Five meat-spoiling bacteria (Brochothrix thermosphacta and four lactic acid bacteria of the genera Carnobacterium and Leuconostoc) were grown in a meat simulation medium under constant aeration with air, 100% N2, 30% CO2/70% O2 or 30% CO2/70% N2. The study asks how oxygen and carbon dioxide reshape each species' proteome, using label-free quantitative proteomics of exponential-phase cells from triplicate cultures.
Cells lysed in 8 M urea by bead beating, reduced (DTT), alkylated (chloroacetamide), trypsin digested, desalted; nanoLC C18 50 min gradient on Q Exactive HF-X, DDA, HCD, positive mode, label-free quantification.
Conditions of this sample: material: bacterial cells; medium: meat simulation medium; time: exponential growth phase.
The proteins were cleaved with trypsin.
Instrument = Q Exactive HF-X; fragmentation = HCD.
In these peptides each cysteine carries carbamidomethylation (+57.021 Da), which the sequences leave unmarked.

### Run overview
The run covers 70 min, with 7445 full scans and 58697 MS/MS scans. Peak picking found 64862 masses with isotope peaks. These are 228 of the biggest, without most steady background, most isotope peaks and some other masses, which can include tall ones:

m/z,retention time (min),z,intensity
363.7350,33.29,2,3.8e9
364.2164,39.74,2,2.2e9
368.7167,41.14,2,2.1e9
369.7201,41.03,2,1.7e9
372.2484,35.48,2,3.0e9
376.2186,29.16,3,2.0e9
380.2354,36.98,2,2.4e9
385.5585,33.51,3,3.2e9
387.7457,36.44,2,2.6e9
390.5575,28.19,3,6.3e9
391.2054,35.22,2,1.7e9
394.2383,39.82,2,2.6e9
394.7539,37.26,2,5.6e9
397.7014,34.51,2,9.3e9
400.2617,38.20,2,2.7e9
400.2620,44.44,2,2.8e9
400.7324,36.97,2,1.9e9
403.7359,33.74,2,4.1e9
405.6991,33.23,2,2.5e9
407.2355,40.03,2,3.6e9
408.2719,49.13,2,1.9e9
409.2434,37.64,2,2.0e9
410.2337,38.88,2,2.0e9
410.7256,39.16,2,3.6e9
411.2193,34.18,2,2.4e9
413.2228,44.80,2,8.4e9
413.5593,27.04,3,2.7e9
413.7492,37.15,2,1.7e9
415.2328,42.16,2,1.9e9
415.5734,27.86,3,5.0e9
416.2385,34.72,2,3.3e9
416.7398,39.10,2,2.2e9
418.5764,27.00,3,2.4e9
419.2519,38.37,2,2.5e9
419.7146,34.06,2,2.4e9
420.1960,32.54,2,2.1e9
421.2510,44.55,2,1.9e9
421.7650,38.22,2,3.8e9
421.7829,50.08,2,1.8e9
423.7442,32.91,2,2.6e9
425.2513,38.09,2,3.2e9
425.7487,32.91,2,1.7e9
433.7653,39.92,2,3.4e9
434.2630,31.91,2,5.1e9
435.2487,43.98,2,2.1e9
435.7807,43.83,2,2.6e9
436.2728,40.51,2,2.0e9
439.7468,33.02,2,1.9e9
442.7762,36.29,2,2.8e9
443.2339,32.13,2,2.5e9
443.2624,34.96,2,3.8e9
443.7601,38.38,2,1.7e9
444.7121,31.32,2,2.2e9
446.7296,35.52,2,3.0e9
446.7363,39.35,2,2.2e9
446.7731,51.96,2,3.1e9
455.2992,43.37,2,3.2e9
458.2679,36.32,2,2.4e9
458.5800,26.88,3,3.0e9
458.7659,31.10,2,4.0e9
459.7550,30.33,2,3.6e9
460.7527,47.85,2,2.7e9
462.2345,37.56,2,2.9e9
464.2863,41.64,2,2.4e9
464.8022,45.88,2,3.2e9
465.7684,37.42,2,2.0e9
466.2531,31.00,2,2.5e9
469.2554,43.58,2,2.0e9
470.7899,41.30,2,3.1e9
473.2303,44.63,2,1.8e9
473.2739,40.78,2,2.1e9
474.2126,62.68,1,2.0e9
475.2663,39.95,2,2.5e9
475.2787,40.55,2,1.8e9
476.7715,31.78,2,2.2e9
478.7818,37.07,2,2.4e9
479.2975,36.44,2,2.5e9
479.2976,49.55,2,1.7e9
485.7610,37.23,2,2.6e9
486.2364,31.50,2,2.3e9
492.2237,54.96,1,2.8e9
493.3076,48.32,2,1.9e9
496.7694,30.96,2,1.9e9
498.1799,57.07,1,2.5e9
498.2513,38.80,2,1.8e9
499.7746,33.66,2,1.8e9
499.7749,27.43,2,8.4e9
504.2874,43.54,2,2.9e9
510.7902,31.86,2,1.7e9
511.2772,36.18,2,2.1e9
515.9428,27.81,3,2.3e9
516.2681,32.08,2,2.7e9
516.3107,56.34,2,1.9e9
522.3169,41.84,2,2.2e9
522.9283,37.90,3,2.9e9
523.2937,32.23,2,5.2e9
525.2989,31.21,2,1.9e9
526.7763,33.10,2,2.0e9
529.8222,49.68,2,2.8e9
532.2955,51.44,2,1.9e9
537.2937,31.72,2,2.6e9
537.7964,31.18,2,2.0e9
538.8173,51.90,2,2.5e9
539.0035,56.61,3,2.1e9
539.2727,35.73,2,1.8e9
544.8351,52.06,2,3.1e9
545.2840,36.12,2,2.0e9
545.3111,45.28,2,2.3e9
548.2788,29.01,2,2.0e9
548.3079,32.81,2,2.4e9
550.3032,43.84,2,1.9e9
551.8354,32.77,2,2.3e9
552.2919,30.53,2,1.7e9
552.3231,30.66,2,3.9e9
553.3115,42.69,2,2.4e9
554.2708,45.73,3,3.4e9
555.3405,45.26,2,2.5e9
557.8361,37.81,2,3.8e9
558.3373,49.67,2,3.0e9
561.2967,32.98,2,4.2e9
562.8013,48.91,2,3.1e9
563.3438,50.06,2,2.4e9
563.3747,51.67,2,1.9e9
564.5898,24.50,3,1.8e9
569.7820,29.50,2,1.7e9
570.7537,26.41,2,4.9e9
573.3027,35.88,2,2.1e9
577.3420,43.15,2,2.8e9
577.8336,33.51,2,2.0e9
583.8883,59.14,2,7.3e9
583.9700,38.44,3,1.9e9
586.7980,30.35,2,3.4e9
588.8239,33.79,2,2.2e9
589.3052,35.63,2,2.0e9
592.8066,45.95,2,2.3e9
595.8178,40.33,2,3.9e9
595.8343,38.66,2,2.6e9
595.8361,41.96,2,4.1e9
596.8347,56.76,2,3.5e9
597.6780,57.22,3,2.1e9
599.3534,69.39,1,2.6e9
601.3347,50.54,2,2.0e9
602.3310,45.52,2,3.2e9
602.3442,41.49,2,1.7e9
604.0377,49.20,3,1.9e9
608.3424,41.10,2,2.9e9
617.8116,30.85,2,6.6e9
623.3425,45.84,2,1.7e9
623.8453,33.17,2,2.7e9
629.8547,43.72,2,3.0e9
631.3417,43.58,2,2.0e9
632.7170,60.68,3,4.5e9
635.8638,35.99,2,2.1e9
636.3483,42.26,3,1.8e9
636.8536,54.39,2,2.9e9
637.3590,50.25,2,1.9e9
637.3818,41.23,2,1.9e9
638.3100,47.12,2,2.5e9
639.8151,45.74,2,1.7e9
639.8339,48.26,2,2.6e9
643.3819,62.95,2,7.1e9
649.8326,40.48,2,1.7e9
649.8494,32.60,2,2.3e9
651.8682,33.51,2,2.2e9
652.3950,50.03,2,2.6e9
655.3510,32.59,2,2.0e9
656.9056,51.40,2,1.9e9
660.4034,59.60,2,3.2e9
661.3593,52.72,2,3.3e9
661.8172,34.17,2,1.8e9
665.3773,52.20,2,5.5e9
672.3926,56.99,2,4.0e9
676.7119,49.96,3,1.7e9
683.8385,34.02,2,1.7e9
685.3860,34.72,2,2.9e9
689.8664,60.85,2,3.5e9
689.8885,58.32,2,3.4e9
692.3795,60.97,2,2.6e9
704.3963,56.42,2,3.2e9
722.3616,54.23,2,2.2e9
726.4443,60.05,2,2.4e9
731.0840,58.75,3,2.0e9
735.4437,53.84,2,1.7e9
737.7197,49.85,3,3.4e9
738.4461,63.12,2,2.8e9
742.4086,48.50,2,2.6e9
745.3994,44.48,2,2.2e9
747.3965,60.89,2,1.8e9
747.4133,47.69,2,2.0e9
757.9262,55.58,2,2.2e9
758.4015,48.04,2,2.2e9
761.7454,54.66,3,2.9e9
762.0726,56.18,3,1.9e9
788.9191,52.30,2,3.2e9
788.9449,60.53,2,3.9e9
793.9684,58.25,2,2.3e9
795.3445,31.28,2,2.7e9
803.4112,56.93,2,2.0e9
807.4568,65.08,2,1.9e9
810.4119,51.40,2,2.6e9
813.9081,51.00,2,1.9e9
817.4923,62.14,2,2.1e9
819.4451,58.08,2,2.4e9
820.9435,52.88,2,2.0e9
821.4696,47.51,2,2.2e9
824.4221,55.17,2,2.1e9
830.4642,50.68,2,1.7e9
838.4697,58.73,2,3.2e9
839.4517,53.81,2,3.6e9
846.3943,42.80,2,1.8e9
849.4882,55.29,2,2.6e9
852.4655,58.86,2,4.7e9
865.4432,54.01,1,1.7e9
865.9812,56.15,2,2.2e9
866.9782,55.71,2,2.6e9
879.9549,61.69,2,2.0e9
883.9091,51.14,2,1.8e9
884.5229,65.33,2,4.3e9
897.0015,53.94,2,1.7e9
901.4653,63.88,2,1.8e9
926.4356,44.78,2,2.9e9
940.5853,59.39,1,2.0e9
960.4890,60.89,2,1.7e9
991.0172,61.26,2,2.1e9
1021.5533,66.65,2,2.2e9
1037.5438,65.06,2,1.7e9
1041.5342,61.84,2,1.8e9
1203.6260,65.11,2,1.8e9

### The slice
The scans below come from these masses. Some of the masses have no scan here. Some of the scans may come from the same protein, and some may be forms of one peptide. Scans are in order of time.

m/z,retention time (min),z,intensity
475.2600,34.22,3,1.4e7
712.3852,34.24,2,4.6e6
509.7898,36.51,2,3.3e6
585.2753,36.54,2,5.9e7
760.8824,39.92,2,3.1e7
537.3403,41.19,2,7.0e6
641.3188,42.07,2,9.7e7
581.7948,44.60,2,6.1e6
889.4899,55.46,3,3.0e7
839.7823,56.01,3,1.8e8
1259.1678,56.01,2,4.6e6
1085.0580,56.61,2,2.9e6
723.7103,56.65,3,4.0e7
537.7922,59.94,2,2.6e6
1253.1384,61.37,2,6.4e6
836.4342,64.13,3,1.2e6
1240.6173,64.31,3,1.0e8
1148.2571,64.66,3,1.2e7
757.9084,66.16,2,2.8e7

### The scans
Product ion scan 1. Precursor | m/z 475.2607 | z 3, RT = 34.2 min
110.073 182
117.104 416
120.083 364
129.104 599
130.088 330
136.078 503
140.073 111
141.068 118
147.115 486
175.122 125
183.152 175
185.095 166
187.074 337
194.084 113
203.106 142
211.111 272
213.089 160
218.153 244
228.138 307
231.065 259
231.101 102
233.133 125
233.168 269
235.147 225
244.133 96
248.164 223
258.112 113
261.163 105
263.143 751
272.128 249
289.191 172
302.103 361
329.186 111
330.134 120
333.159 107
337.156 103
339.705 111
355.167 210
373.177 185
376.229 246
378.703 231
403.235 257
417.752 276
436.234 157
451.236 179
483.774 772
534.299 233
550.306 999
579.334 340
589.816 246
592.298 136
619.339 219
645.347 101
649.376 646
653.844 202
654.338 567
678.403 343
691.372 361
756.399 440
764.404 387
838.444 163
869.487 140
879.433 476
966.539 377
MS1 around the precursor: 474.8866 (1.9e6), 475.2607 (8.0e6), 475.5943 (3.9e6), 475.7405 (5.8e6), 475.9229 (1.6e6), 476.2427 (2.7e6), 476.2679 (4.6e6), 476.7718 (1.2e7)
Proposed peptides: {"VQETPLHEELTK": "confident"}
Marked peaks: 110.073 -> immonium H, 129.104 -> y1-H2O, 130.088 -> y1-NH3, 147.115 -> y1, 211.111 -> b2-NH3, 228.138 -> b2, 248.164 -> y2, 329.186 -> a3, 378.703 -> y6^2+, 483.774 -> y8^2+, 534.299 -> y9^2+, 589.816 -> y10-H2O^2+, 619.339 -> y5, 653.844 -> y11-H2O^2+, 654.338 -> y11-NH3^2+, 756.399 -> y6, 869.487 -> y7, 966.539 -> y8

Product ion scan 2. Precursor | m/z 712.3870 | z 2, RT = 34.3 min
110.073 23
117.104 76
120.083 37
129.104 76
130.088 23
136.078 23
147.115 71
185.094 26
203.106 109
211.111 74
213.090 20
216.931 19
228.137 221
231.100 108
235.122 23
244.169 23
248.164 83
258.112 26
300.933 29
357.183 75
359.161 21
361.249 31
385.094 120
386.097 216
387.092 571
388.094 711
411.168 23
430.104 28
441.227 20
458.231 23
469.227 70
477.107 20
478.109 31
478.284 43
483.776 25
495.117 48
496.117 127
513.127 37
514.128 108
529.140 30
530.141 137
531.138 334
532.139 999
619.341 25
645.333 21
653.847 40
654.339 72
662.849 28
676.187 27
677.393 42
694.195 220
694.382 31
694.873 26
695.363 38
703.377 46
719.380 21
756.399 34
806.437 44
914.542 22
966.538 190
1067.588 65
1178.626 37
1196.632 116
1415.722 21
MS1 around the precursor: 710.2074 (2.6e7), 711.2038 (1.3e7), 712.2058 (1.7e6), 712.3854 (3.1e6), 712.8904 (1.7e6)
Same neutral mass as scan 1, in a different charge state and at about the same time. Recurring here: that scan's b2, y1, y2, y5, y6, y8 and y8^2+.
Proposed peptides: {"VQETPLHEELTK": "confident"}
Marked peaks: 110.073 -> immonium H, 129.104 -> y1-H2O, 130.088 -> y1-NH3, 147.115 -> y1, 211.111 -> b2-NH3, 228.137 -> b2, 248.164 -> y2, 357.183 -> b3, 359.161 -> QET internal, 361.249 -> y3, 458.231 -> b4, 483.776 -> y8^2+, 619.341 -> y5, 653.847 -> y11-H2O^2+, 654.339 -> y11-NH3^2+, 662.849 -> y11^2+, 703.377 -> precursor-H2O^2+, 719.380 -> PLHEEL internal, 756.399 -> y6, 966.538 -> y8, 1067.588 -> y9, 1178.626 -> y10-H2O, 1196.632 -> y10

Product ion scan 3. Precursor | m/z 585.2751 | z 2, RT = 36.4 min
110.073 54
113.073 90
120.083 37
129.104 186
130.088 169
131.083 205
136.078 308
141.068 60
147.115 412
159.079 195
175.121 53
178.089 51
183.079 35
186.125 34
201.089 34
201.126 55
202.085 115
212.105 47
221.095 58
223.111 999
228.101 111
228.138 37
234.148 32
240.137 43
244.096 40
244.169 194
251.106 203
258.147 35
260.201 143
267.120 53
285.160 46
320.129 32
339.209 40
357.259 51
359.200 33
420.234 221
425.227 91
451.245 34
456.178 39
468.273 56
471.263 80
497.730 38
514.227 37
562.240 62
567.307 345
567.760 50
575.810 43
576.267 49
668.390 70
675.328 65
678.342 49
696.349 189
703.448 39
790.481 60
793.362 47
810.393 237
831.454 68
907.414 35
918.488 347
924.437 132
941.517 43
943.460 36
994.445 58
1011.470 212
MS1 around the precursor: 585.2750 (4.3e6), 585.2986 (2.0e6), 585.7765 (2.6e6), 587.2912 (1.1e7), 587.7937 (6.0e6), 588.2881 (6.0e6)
Proposed peptides: {"GTSNNEFCIK": "confident"}
Marked peaks: 120.083 -> immonium F, 129.104 -> y1-H2O, 130.088 -> y1-NH3, 131.083 -> a2, 141.068 -> b2-H2O, 147.115 -> y1, 159.079 -> b2, 202.085 -> SN internal, 228.101 -> b3-H2O, 244.096 -> NE internal, 260.201 -> y2, 420.234 -> y3, 497.730 -> y8-NH3^2+, 567.307 -> y4, 576.267 -> precursor-H2O^2+, 678.342 -> y5-H2O, 696.349 -> y5, 793.362 -> y6-NH3, 810.393 -> y6, 907.414 -> y7-NH3, 924.437 -> y7, 994.445 -> y8-NH3, 1011.470 -> y8

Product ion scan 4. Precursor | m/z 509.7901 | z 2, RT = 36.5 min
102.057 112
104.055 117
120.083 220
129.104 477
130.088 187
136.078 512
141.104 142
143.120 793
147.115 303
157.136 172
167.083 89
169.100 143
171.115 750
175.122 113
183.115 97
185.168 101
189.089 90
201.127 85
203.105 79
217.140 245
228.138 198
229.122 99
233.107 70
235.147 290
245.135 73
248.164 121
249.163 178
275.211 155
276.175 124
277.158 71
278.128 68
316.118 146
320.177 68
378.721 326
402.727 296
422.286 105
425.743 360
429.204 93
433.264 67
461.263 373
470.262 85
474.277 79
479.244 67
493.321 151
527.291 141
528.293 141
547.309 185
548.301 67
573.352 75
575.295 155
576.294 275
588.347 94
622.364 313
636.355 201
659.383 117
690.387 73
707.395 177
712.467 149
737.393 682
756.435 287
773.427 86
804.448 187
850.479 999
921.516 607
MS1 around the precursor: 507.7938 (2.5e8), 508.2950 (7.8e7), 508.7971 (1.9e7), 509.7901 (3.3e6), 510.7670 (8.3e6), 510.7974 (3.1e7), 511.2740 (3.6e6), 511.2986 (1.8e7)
Proposed peptides: {"VYPALEAGAK": "unlikely"}
Marked peaks: 130.088 -> y1-NH3, 136.078 -> immonium Y, 147.115 -> y1, 201.127 -> y2-NH3, 229.122 -> y5-H2O^2+, 235.147 -> a2, 378.721 -> y8^2+, 659.383 -> y7, 756.435 -> y8

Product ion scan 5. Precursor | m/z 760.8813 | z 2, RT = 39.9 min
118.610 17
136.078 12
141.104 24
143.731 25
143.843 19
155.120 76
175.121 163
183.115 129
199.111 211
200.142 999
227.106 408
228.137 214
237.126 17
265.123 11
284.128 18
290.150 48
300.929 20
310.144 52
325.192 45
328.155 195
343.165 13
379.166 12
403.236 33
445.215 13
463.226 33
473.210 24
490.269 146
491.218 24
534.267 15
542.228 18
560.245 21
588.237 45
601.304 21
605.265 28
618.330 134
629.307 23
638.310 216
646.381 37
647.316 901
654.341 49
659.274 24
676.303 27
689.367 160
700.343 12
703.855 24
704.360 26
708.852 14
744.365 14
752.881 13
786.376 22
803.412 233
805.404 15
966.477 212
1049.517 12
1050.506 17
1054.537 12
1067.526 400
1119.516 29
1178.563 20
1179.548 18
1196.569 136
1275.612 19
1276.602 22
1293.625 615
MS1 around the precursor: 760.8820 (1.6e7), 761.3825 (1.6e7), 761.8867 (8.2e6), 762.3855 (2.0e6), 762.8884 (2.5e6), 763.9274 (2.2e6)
Proposed peptides: {"NLPETYNAQSLDR": "confident"}
Marked peaks: 136.078 -> immonium Y, 175.121 -> y1, 199.111 -> PE-CO internal, 200.142 -> a2, 227.106 -> PE internal, 228.137 -> b2, 237.126 -> TY-CO internal, 265.123 -> TY internal, 290.150 -> y2, 310.144 -> PET-H2O internal, 325.192 -> b3, 328.155 -> PET internal, 379.166 -> TYN internal, 403.236 -> y3, 490.269 -> y4, 491.218 -> PETY internal, 534.267 -> y9^2+, 601.304 -> y5-NH3, 605.265 -> PETYN internal, 618.330 -> y5, 638.310 -> y11-H2O^2+, 647.316 -> y11^2+, 676.303 -> PETYNA internal, 689.367 -> y6, 700.343 -> b6-H2O, 703.855 -> y12^2+, 704.360 -> y12^2+ M+1, 803.412 -> y7, 966.477 -> y8, 1049.517 -> y9-H2O, 1050.506 -> y9-NH3, 1067.526 -> y9, 1178.563 -> y10-H2O, 1179.548 -> y10-NH3, 1196.569 -> y10, 1275.612 -> y11-H2O, 1276.602 -> y11-NH3, 1293.625 -> y11

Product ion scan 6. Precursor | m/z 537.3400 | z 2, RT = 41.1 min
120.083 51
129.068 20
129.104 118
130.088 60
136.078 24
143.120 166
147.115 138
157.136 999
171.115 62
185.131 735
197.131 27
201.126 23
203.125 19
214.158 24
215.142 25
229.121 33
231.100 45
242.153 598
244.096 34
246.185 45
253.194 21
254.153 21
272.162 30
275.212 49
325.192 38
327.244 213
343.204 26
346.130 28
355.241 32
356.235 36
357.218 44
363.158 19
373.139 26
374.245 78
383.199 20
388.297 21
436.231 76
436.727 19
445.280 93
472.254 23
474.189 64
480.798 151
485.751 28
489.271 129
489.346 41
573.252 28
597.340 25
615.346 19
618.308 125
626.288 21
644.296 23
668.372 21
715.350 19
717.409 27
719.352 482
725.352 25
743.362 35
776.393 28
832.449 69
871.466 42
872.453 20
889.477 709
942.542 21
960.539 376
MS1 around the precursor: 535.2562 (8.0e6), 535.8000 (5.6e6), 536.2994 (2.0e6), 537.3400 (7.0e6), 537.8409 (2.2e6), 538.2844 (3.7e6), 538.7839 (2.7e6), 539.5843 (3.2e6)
Proposed peptides: {"IAGLTETLKK": "confident"}
Marked peaks: 129.068 -> AG internal, 129.104 -> y1-H2O, 130.088 -> y1-NH3, 143.120 -> GL-CO internal, 147.115 -> y1, 157.136 -> a2, 171.115 -> GL internal, 185.131 -> b2, 197.131 -> LT-H2O internal, 214.158 -> a3, 215.142 -> LT internal, 231.100 -> TE internal, 242.153 -> b3, 254.153 -> GLT-H2O internal, 272.162 -> GLT internal, 275.212 -> y2, 327.244 -> a4, 343.204 -> AGLT internal, 355.241 -> b4, 388.297 -> y3, 445.280 -> y8^2+, 480.798 -> y9^2+, 489.346 -> y4, 668.372 -> b7-H2O

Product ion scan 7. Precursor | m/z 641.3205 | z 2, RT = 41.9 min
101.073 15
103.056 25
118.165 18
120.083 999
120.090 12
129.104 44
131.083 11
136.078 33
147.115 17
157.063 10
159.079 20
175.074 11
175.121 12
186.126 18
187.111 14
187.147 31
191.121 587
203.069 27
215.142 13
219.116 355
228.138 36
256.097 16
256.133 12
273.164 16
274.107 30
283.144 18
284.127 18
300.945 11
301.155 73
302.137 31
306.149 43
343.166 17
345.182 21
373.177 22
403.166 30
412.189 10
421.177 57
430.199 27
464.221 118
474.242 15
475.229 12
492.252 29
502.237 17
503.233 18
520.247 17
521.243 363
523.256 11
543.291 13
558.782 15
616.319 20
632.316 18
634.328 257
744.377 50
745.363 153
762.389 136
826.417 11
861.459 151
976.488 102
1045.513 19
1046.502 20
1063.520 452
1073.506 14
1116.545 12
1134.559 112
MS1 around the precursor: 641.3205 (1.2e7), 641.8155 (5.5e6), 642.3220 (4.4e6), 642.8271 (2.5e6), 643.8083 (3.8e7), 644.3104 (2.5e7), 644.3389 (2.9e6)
Proposed peptides: {"FASDVQLGYN(-nh3)GK": "likely"}
Marked peaks: 101.073 -> immonium Q, 120.083 -> immonium F, 129.104 -> y1-H2O, 131.083 -> AS-CO internal, 136.078 -> immonium Y, 147.115 -> y1, 159.079 -> AS internal, 175.074 -> SD-CO internal, 186.126 -> y2-H2O, 187.111 -> y2-NH3, 191.121 -> a2, 203.069 -> SD internal, 219.116 -> b2, 228.138 -> VQ internal, 256.097 -> ASD-H2O internal, 274.107 -> ASD internal, 283.144 -> y3-H2O, 284.127 -> y3-NH3, 301.155 -> y3, 302.137 -> SDV internal, 306.149 -> b3, 343.166 -> DVQ internal, 373.177 -> ASDV internal, 403.166 -> b4-H2O, 421.177 -> b4, 430.199 -> SDVQ internal, 464.221 -> y4, 492.252 -> a5, 502.237 -> b5-H2O, 520.247 -> b5, 521.243 -> y5, 523.256 -> y10-H2O^2+, 558.782 -> y11-H2O^2+, 632.316 -> precursor-H2O^2+, 634.328 -> y6, 745.363 -> y7-NH3, 762.389 -> y7, 861.459 -> y8, 976.488 -> y9, 1045.513 -> y10-H2O, 1046.502 -> y10-NH3, 1063.520 -> y10, 1116.545 -> y11-H2O, 1134.559 -> y11

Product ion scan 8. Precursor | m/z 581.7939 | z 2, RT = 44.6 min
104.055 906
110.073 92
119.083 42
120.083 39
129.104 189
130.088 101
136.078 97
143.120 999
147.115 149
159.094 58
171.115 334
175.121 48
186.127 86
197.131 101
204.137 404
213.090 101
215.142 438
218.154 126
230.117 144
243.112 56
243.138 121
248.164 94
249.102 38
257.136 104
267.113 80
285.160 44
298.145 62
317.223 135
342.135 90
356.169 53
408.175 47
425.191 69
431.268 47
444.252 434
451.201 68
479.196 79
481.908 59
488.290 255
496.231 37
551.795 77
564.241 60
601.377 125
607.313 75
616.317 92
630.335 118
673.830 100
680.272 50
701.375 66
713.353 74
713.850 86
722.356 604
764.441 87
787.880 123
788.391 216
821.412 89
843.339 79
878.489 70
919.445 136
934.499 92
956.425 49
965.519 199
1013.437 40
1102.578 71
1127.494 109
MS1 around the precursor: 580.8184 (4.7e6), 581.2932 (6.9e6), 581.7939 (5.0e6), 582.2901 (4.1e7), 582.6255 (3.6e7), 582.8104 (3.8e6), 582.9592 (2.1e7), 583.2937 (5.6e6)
Proposed peptides: {"EIMSAWPEAK picked at isotope +1": "confident"}
Marked peaks: 104.055 -> immonium M, 129.104 -> y1-H2O, 130.088 -> y1-NH3, 147.115 -> y1, 159.094 -> immonium W, 215.142 -> a2, 218.154 -> y2, 243.138 -> b2, 298.145 -> PEA internal, 356.169 -> b3-H2O, 444.252 -> y4, 630.335 -> y5, 701.375 -> y6, 919.445 -> y8

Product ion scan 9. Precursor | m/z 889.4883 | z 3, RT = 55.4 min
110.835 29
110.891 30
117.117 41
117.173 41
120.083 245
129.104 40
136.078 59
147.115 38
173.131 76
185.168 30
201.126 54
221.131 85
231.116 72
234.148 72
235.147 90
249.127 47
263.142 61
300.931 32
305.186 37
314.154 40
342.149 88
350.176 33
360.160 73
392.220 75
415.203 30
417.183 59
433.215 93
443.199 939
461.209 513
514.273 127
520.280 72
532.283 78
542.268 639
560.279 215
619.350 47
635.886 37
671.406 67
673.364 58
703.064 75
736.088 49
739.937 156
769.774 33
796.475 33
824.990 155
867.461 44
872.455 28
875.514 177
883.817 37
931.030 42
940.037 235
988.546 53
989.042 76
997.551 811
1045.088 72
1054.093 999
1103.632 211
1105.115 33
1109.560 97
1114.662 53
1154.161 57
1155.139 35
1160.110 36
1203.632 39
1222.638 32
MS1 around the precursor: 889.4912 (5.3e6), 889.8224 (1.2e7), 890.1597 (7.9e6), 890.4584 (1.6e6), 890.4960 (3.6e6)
Proposed peptides: {"(pyro)-QTFTVIDETGIHARPATLLVQSASK": "confident"}
Marked peaks: 120.083 -> immonium F, 129.104 -> y1-H2O, 147.115 -> y1, 173.131 -> TV-CO internal, 201.126 -> TV internal, 221.131 -> TF-CO internal, 231.116 -> TF-H2O internal, 234.148 -> y2, 249.127 -> TF internal, 305.186 -> y3, 342.149 -> b3-H2O, 350.176 -> TFT internal, 360.160 -> b3, 392.220 -> y4, 433.215 -> a4, 443.199 -> b4-H2O, 461.209 -> b4, 520.280 -> y5, 532.283 -> a5, 542.268 -> b5-H2O, 560.279 -> b5, 619.350 -> y6, 635.886 -> y12^2+, 671.406 -> y13^2+, 673.364 -> b6, 739.937 -> y14^2+, 769.774 -> y22^3+, 796.475 -> y15^2+, 824.990 -> y16^2+, 875.514 -> y17^2+, 883.817 -> precursor-NH3^3+, 931.030 -> y18-H2O^2+, 940.037 -> y18^2+, 988.546 -> y19-H2O^2+, 989.042 -> y19-NH3^2+, 997.551 -> y19^2+, 1045.088 -> y20-H2O^2+, 1054.093 -> y20^2+, 1103.632 -> y21^2+, 1114.662 -> y11, 1154.161 -> y22^2+

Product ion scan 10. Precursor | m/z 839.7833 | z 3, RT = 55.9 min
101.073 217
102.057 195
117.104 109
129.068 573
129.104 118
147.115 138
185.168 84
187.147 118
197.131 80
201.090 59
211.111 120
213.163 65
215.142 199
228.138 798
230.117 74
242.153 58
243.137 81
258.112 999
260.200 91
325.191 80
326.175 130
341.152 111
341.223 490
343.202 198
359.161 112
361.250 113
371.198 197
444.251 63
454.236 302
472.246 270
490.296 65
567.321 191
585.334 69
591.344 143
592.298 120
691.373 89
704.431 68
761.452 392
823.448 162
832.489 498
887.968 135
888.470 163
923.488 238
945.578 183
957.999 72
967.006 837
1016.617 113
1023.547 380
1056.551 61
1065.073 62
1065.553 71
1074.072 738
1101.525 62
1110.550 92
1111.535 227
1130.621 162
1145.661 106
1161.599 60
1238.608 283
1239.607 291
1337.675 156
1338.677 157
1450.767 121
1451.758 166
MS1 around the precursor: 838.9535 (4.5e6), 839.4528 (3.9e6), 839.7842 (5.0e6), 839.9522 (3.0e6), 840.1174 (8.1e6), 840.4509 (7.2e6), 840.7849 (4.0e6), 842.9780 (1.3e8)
Proposed peptides: {"GAEITISAEGADEKEAIAGLTETLK": "confident"}
Marked peaks: 101.073 -> a2, 102.057 -> immonium E, 129.068 -> b2, 129.104 -> y1-H2O, 147.115 -> y1, 187.147 -> IT-CO internal, 197.131 -> IT-H2O internal, 201.090 -> AE internal, 215.142 -> IT internal, 230.117 -> a3, 242.153 -> IAG internal, 243.137 -> EI internal, 258.112 -> b3, 260.200 -> y2, 343.202 -> a4, 361.250 -> y3, 371.198 -> b4, 444.251 -> a5, 454.236 -> b5-H2O, 472.246 -> b5, 490.296 -> y4, 567.321 -> b6-H2O, 585.334 -> b6, 591.344 -> y5, 704.431 -> y6, 761.452 -> y7, 823.448 -> y16^2+, 832.489 -> y8, 887.968 -> y17^2+, 888.470 -> y17^2+ M+1, 923.488 -> y18^2+, 945.578 -> y9, 957.999 -> y19-H2O^2+, 967.006 -> y19^2+, 1016.617 -> y10, 1023.547 -> y20^2+, 1065.073 -> y21-H2O^2+, 1065.553 -> y21-NH3^2+, 1074.072 -> y21^2+, 1130.621 -> y22^2+, 1145.661 -> y11
Probable co-eluting peptide: VQLVGDDLFVTNTEK (2+, m/z 839.45): 228.138 -> b2, 341.223 -> b3, 592.298 -> y5, 691.373 -> y6, 1238.608 -> y11, 1337.675 -> y12, 1450.767 -> y13

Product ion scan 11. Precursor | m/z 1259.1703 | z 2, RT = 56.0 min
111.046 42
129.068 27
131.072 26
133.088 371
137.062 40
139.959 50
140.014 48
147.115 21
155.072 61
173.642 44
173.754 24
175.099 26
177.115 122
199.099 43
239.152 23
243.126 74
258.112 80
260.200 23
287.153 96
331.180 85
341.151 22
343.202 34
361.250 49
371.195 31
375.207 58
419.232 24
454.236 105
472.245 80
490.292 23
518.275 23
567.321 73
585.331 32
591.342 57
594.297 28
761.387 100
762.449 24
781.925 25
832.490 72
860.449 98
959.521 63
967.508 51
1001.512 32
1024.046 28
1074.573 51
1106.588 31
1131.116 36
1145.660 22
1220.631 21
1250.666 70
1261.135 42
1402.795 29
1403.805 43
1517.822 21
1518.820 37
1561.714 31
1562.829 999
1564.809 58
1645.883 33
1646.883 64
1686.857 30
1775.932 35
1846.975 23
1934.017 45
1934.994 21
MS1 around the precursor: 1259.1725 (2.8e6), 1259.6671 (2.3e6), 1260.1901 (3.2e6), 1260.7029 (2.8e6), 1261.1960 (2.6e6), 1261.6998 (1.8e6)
The same neutral mass as scan 10, at another charge and at about the same time. Recurring here: that scan's b6, y1, y2, y3, y4, y5, y8 and y11.
Proposed peptides: {"GAEITISAEGADEKEAIAGLTETLK": "confident"}
Marked peaks: 129.068 -> b2, 147.115 -> y1, 258.112 -> b3, 260.200 -> y2, 343.202 -> a4, 361.250 -> y3, 371.195 -> b4, 454.236 -> b5-H2O, 472.245 -> b5, 490.292 -> y4, 567.321 -> b6-H2O, 585.331 -> b6, 591.342 -> y5, 832.490 -> y8, 1145.660 -> y11, 1250.666 -> precursor-NH3^2+, 1402.795 -> y13, 1403.805 -> y13 M+1, 1517.822 -> y14, 1518.820 -> y14 M+1, 1645.883 -> y16, 1646.883 -> y16 M+1

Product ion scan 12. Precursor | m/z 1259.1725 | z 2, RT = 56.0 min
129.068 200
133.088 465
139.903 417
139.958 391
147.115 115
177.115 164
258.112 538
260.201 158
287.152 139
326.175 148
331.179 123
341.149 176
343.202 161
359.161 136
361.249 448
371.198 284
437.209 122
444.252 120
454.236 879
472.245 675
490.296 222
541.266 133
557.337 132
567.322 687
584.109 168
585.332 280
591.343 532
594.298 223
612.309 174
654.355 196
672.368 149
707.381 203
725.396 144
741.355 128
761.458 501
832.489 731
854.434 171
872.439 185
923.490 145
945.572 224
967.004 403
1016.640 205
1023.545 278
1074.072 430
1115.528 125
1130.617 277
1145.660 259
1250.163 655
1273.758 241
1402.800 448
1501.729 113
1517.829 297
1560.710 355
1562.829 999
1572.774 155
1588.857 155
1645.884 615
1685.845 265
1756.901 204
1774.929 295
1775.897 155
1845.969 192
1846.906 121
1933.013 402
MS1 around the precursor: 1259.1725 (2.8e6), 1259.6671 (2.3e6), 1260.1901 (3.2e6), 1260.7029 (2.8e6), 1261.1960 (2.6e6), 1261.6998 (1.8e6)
Same neutral mass as scan 10, at another charge and at about the same time. The peaks in common include scan 10's y8, y9, y11, y18^2+, y19^2+, y20^2+, y21^2+ and y22^2+.
Proposed peptides: {"GAEITISAEGADEKEAIAGLTETLK": "confident"}
Marked peaks: 129.068 -> b2, 147.115 -> y1, 258.112 -> b3, 260.201 -> y2, 343.202 -> a4, 361.249 -> y3, 371.198 -> b4, 444.252 -> a5, 454.236 -> b5-H2O, 472.245 -> b5, 490.296 -> y4, 557.337 -> a6, 567.322 -> b6-H2O, 585.332 -> b6, 591.343 -> y5, 654.355 -> b7-H2O, 672.368 -> b7, 725.396 -> b8-H2O, 761.458 -> y7, 832.489 -> y8, 854.434 -> b9-H2O, 872.439 -> b9, 923.490 -> y18^2+, 945.572 -> y9, 967.004 -> y19^2+, 1023.545 -> y20^2+, 1074.072 -> y21^2+, 1115.528 -> b12, 1130.617 -> y22^2+, 1145.660 -> y11, 1250.163 -> precursor-H2O^2+, 1273.758 -> y12, 1402.800 -> y13, 1501.729 -> b15, 1517.829 -> y14, 1572.774 -> b16, 1588.857 -> y15, 1645.884 -> y16, 1685.845 -> b17, 1756.901 -> b18, 1774.929 -> y17, 1845.969 -> y18, 1933.013 -> y19

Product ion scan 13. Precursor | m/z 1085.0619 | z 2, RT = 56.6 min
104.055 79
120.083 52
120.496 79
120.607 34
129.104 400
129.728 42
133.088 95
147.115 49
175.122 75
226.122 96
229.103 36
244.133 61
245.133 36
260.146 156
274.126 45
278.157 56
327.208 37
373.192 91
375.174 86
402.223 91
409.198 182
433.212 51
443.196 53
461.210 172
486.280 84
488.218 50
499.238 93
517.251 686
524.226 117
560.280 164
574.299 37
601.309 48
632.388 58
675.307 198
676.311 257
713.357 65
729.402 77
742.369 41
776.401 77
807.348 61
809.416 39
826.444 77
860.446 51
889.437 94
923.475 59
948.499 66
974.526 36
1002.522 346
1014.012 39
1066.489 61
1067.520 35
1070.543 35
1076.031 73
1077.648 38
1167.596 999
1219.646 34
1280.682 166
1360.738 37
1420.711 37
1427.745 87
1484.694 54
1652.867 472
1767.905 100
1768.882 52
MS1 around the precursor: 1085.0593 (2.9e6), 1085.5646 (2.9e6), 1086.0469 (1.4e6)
Proposed peptides: {"AAMKDPQFIPFFGSSELQR": "confident"}
Marked peaks: 104.055 -> immonium M, 120.083 -> immonium F, 175.122 -> y1, 226.122 -> PQ internal, 244.133 -> KD internal, 245.133 -> PF internal, 260.146 -> MK internal, 274.126 -> b3, 373.192 -> PQF internal, 375.174 -> MKD internal, 402.223 -> b4, 486.280 -> PQFI internal, 488.218 -> DPQF internal, 499.238 -> b5-H2O, 517.251 -> b5, 742.369 -> b7, 776.401 -> y7, 889.437 -> b8, 923.475 -> y8, 948.499 -> y16^2+, 974.526 -> a9, 1002.522 -> b9, 1014.012 -> y17^2+, 1070.543 -> y9, 1167.596 -> y10, 1280.682 -> y11, 1427.745 -> y12, 1652.867 -> y14, 1767.905 -> y15

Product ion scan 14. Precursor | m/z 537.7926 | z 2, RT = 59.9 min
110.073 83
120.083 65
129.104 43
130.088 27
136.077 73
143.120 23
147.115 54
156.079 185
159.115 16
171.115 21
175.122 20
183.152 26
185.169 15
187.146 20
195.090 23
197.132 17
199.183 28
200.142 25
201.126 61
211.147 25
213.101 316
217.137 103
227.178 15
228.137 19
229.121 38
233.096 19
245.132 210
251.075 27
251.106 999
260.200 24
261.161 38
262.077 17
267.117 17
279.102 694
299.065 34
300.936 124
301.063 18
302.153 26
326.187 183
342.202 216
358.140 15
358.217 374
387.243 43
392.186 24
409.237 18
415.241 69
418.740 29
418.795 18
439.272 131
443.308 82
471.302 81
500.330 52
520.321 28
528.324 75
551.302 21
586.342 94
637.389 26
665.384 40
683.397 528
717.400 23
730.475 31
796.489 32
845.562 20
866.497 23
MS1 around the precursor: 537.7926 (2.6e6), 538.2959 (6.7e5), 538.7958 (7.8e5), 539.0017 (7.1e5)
Proposed peptides: {"DYIPFLIGH": "confident"}
Marked peaks: 110.073 -> immonium H, 120.083 -> immonium F, 136.077 -> immonium Y, 143.120 -> IG-CO internal, 156.079 -> y1, 171.115 -> IG internal, 183.152 -> IP-CO internal, 195.090 -> y2-H2O, 199.183 -> LI-CO internal, 211.147 -> IP internal, 213.101 -> y2, 217.137 -> PF-CO internal, 227.178 -> LI internal, 245.132 -> PF internal, 251.106 -> a2, 261.161 -> FL internal, 279.102 -> b2, 326.187 -> y3, 342.202 -> y6^2+, 358.217 -> IPF internal, 392.186 -> b3, 439.272 -> y4, 471.302 -> IPFL internal, 528.324 -> PFLIG internal, 586.342 -> y5, 683.397 -> y6, 796.489 -> y7

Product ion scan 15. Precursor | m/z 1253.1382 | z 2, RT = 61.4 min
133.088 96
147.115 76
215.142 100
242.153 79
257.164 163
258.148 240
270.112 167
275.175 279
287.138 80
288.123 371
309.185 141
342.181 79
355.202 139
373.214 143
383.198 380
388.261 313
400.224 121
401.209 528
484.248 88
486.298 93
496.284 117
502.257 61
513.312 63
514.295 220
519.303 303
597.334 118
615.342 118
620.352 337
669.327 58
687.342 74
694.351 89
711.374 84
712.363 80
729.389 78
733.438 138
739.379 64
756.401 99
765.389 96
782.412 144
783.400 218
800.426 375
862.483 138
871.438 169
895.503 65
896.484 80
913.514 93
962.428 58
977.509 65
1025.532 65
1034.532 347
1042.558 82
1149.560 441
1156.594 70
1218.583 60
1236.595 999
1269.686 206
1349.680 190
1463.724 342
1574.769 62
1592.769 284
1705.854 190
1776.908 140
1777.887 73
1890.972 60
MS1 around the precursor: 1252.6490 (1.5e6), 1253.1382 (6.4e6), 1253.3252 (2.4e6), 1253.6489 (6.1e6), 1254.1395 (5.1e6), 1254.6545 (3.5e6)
Proposed peptides: {"ADTIITNALENISN(deam)GDELTMIQK": "confident"}
Marked peaks: 147.115 -> y1, 215.142 -> TI internal, 242.153 -> IQ internal, 257.164 -> y2-H2O, 258.148 -> y2-NH3, 270.112 -> b3-H2O, 275.175 -> y2, 287.138 -> TNA internal, 288.123 -> b3, 373.214 -> a4, 383.198 -> b4-H2O, 388.261 -> y3, 400.224 -> ITNA internal, 401.209 -> b4, 486.298 -> a5, 496.284 -> b5-H2O, 514.295 -> b5, 519.303 -> y4, 597.334 -> b6-H2O, 615.342 -> b6, 620.352 -> y5, 711.374 -> b7-H2O, 712.363 -> b7-NH3, 729.389 -> b7, 733.438 -> y6, 782.412 -> b8-H2O, 783.400 -> b8-NH3, 800.426 -> b8, 862.483 -> y7, 895.503 -> b9-H2O, 896.484 -> b9-NH3, 913.514 -> b9, 977.509 -> y8, 1025.532 -> b10-NH3, 1034.532 -> y9, 1042.558 -> b10, 1149.560 -> y10, 1156.594 -> b11, 1218.583 -> y11-H2O, 1236.595 -> y11, 1269.686 -> b12, 1349.680 -> y12, 1463.724 -> y13, 1574.769 -> y14-H2O, 1592.769 -> y14, 1705.854 -> y15, 1776.908 -> y16

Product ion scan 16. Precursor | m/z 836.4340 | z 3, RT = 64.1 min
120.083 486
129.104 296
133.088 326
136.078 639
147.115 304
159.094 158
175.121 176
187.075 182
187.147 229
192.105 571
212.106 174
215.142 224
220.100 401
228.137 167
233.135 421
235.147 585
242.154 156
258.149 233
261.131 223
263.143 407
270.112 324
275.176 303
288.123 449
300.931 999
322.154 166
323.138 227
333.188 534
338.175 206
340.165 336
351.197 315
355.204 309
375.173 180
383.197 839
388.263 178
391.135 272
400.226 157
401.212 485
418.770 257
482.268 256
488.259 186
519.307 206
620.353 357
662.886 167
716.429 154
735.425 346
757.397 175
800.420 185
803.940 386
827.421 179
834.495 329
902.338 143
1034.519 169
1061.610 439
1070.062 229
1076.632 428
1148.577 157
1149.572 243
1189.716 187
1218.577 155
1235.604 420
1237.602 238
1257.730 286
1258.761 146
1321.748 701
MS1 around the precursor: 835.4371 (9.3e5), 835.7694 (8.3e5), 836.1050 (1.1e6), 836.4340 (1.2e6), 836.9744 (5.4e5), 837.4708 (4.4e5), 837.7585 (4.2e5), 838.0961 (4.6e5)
Proposed peptides: {"ADTIITNALEN(deam)ISNGDELTMIQK picked at isotope +2": "possible", "ADTIITNALENISNGDELTMIQK picked at isotope +3": "unlikely", "ADTIITN(deam)ALENISNGDELTMIQK picked at isotope +2": "unlikely"}
Either deamidation, or the instrument picked a heavier isotope.
Marked peaks, taking the likeliest candidate: 129.104 -> y1-H2O, 147.115 -> y1, 187.075 -> b2, 258.149 -> y2-NH3, 270.112 -> b3-H2O, 275.176 -> y2, 288.123 -> b3, 383.197 -> b4-H2O, 388.263 -> y3, 400.226 -> ITNA internal, 401.212 -> b4, 519.307 -> y4, 620.353 -> y5, 800.420 -> b8, 1034.519 -> y9, 1148.577 -> y10, 1149.572 -> y10 M+1, 1218.577 -> y11-NH3, 1235.604 -> y11

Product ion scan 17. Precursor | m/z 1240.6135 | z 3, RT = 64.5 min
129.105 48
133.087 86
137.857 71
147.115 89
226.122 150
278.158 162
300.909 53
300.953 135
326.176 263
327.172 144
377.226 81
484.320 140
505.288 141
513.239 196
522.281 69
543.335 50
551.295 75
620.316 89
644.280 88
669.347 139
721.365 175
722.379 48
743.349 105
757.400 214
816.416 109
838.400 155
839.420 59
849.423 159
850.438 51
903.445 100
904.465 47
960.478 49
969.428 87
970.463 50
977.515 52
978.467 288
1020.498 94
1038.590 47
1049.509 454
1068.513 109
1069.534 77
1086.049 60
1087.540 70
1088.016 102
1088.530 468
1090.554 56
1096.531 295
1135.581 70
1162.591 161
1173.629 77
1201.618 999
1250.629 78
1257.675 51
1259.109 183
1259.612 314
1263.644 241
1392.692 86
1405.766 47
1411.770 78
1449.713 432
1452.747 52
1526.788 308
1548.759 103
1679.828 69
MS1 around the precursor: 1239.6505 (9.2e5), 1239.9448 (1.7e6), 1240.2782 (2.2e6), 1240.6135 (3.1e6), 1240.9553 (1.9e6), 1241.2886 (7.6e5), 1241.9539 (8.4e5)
Proposed peptides: {"VGDLHFFSGQIPLDPQTGEMVGETIAEQTDQVMK picked at isotope +2": "probable"}
Marked peaks: 129.105 -> a2, 147.115 -> y1, 226.122 -> PQ internal, 278.158 -> y2, 326.176 -> b6-H2O^2+, 327.172 -> PQT internal, 377.226 -> y3, 505.288 -> y4, 513.239 -> PQTGE internal, 522.281 -> b5, 620.316 -> y5, 644.280 -> PQTGEM internal, 669.347 -> b6, 721.365 -> y6, 816.416 -> b7, 849.423 -> y7, 903.445 -> b8, 960.478 -> b9, 978.467 -> y8, 1049.509 -> y9, 1088.016 -> y20-NH3^2+, 1088.530 -> b10, 1096.531 -> y20^2+, 1162.591 -> y10, 1173.629 -> a11, 1201.618 -> b11, 1259.109 -> y23^2+, 1259.612 -> y23^2+ M+1, 1263.644 -> y11, 1392.692 -> y12, 1411.770 -> b13, 1449.713 -> y13, 1526.788 -> b14, 1679.828 -> y15

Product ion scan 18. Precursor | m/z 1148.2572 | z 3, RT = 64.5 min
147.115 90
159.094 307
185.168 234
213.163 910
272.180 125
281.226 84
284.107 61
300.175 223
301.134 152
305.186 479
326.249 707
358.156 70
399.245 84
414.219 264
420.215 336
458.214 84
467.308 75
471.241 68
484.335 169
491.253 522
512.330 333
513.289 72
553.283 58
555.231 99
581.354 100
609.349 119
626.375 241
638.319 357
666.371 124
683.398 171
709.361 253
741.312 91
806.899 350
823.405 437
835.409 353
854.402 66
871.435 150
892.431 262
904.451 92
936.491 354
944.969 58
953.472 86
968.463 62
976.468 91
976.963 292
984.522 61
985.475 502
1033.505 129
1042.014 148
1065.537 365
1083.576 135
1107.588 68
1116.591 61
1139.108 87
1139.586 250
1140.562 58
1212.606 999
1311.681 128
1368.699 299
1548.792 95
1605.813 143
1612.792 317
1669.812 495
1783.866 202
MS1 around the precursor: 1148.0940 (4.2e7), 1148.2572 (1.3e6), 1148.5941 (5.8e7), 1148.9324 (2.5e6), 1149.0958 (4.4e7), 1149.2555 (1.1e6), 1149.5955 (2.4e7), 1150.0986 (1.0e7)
Proposed peptides: {"NLETGENGTLEISDLANGDYQLVETKAPTGYK picked at isotope +2": "possible", "NLETGEN(deam)GTLEISDLANGDYQLVETKAPTGYK picked at isotope +1": "unlikely", "N(deam)LETGENGTLEISDLANGDYQLVETKAPTGYK picked at isotope +1": "unlikely"}
Either deamidation, or the instrument picked a heavier isotope.
Marked peaks, taking the likeliest candidate: 458.214 -> b4, 806.899 -> y14^2+, 835.409 -> y15^2+, 892.431 -> y16^2+, 1042.014 -> y19^2+, 1612.792 -> y14, 1669.812 -> y15, 1783.866 -> y16

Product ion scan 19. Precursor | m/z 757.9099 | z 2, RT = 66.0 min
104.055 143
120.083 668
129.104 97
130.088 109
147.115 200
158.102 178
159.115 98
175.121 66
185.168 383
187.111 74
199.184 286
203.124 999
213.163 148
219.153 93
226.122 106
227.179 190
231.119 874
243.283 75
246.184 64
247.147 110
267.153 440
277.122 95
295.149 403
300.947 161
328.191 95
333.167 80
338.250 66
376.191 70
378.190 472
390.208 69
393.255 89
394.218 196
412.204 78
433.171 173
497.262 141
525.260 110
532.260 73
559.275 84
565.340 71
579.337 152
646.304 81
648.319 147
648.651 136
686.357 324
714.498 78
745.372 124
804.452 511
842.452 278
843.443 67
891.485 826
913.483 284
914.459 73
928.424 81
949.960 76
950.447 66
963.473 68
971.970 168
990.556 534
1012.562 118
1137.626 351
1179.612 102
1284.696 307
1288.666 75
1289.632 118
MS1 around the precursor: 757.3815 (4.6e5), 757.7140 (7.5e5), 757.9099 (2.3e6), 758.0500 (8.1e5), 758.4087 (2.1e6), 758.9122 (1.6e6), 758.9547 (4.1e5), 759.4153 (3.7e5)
Proposed peptides: {"MVFFVSPQWFVK": "confident"}
Marked peaks: 104.055 -> immonium M, 120.083 -> immonium F, 129.104 -> y1-H2O, 130.088 -> y1-NH3, 147.115 -> y1, 159.115 -> VS-CO internal, 187.111 -> VS internal, 203.124 -> a2, 219.153 -> VF-CO internal, 226.122 -> PQ internal, 231.119 -> b2, 246.184 -> y2, 247.147 -> VF internal, 267.153 -> FF-CO internal, 295.149 -> FF internal, 378.190 -> b3, 393.255 -> y3, 394.218 -> y6-NH3^2+, 412.204 -> PQW internal, 497.262 -> a4, 525.260 -> b4, 559.275 -> PQWF internal, 579.337 -> y4, 804.452 -> y6, 891.485 -> y7, 990.556 -> y8, 1137.626 -> y9, 1284.696 -> y10

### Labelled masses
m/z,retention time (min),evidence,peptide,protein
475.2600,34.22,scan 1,VQETPLHEELTK,liaR
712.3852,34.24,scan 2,VQETPLHEELTK,liaR
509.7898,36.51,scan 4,VYPALEAGAK (only a guess),"liaR, if the peptide is right"
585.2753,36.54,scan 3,GTSNNEFCIK,dltD
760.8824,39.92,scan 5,NLPETYNAQSLDR,dltD
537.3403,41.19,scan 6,IAGLTETLKK,ptsH
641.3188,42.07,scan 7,FASDVQLGYN(-nh3)GK (uncertain),"ptsH, if the peptide is right"
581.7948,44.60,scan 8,EIMSAWPEAK picked at isotope +1,liaR
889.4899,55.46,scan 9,(pyro)-QTFTVIDETGIHARPATLLVQSASK,ptsH
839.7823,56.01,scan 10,GAEITISAEGADEKEAIAGLTETLK,ptsH
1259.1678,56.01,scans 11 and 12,GAEITISAEGADEKEAIAGLTETLK,ptsH
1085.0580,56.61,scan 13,AAMKDPQFIPFFGSSELQR,dltD
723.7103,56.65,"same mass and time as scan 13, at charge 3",AAMKDPQFIPFFGSSELQR,dltD
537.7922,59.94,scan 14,DYIPFLIGH,dltD
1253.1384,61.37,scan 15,ADTIITNALENISN(deam)GDELTMIQK,dltD
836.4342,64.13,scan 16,ADTIITNALEN(deam)ISNGDELTMIQK picked at isotope +2 (uncertain),dltD
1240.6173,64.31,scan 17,VGDLHFFSGQIPLDPQTGEMVGETIAEQTDQVMK picked at isotope +2,RidA family protein (A0A1D2LZJ1)
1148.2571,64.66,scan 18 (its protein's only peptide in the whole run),NLETGENGTLEISDLANGDYQLVETKAPTGYK picked at isotope +2 (only a guess),"SpaA isopeptide-forming pilin-related protein (A0AAW9JRW2), if the peptide is right (rests on one peptide)"
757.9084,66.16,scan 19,MVFFVSPQWFVK,dltD

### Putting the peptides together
- Scans 1, 2 and 8: 2 peptides of DNA-binding response regulator (liaR, A0A1D2LZD5). These scans cover residues 68-77 and 140-151 of its 210 residues. Scan 4 may belong here too.
- Scans 3, 5, 13, 14, 15, 16 and 19: 6 peptides of Protein DltD (dltD, A0A291KH91). These scans cover residues 57-75, 91-99, 123-134, 180-202, 237-249 and 258-267 of its 414 residues.
- Scans 6, 9, 10, 11 and 12: 3 peptides of Phosphocarrier protein HPr (ptsH, A0A1D2KKG1). These scans cover residues 4-28 and 58-83 of its 88 residues. Scan 7 may belong here too.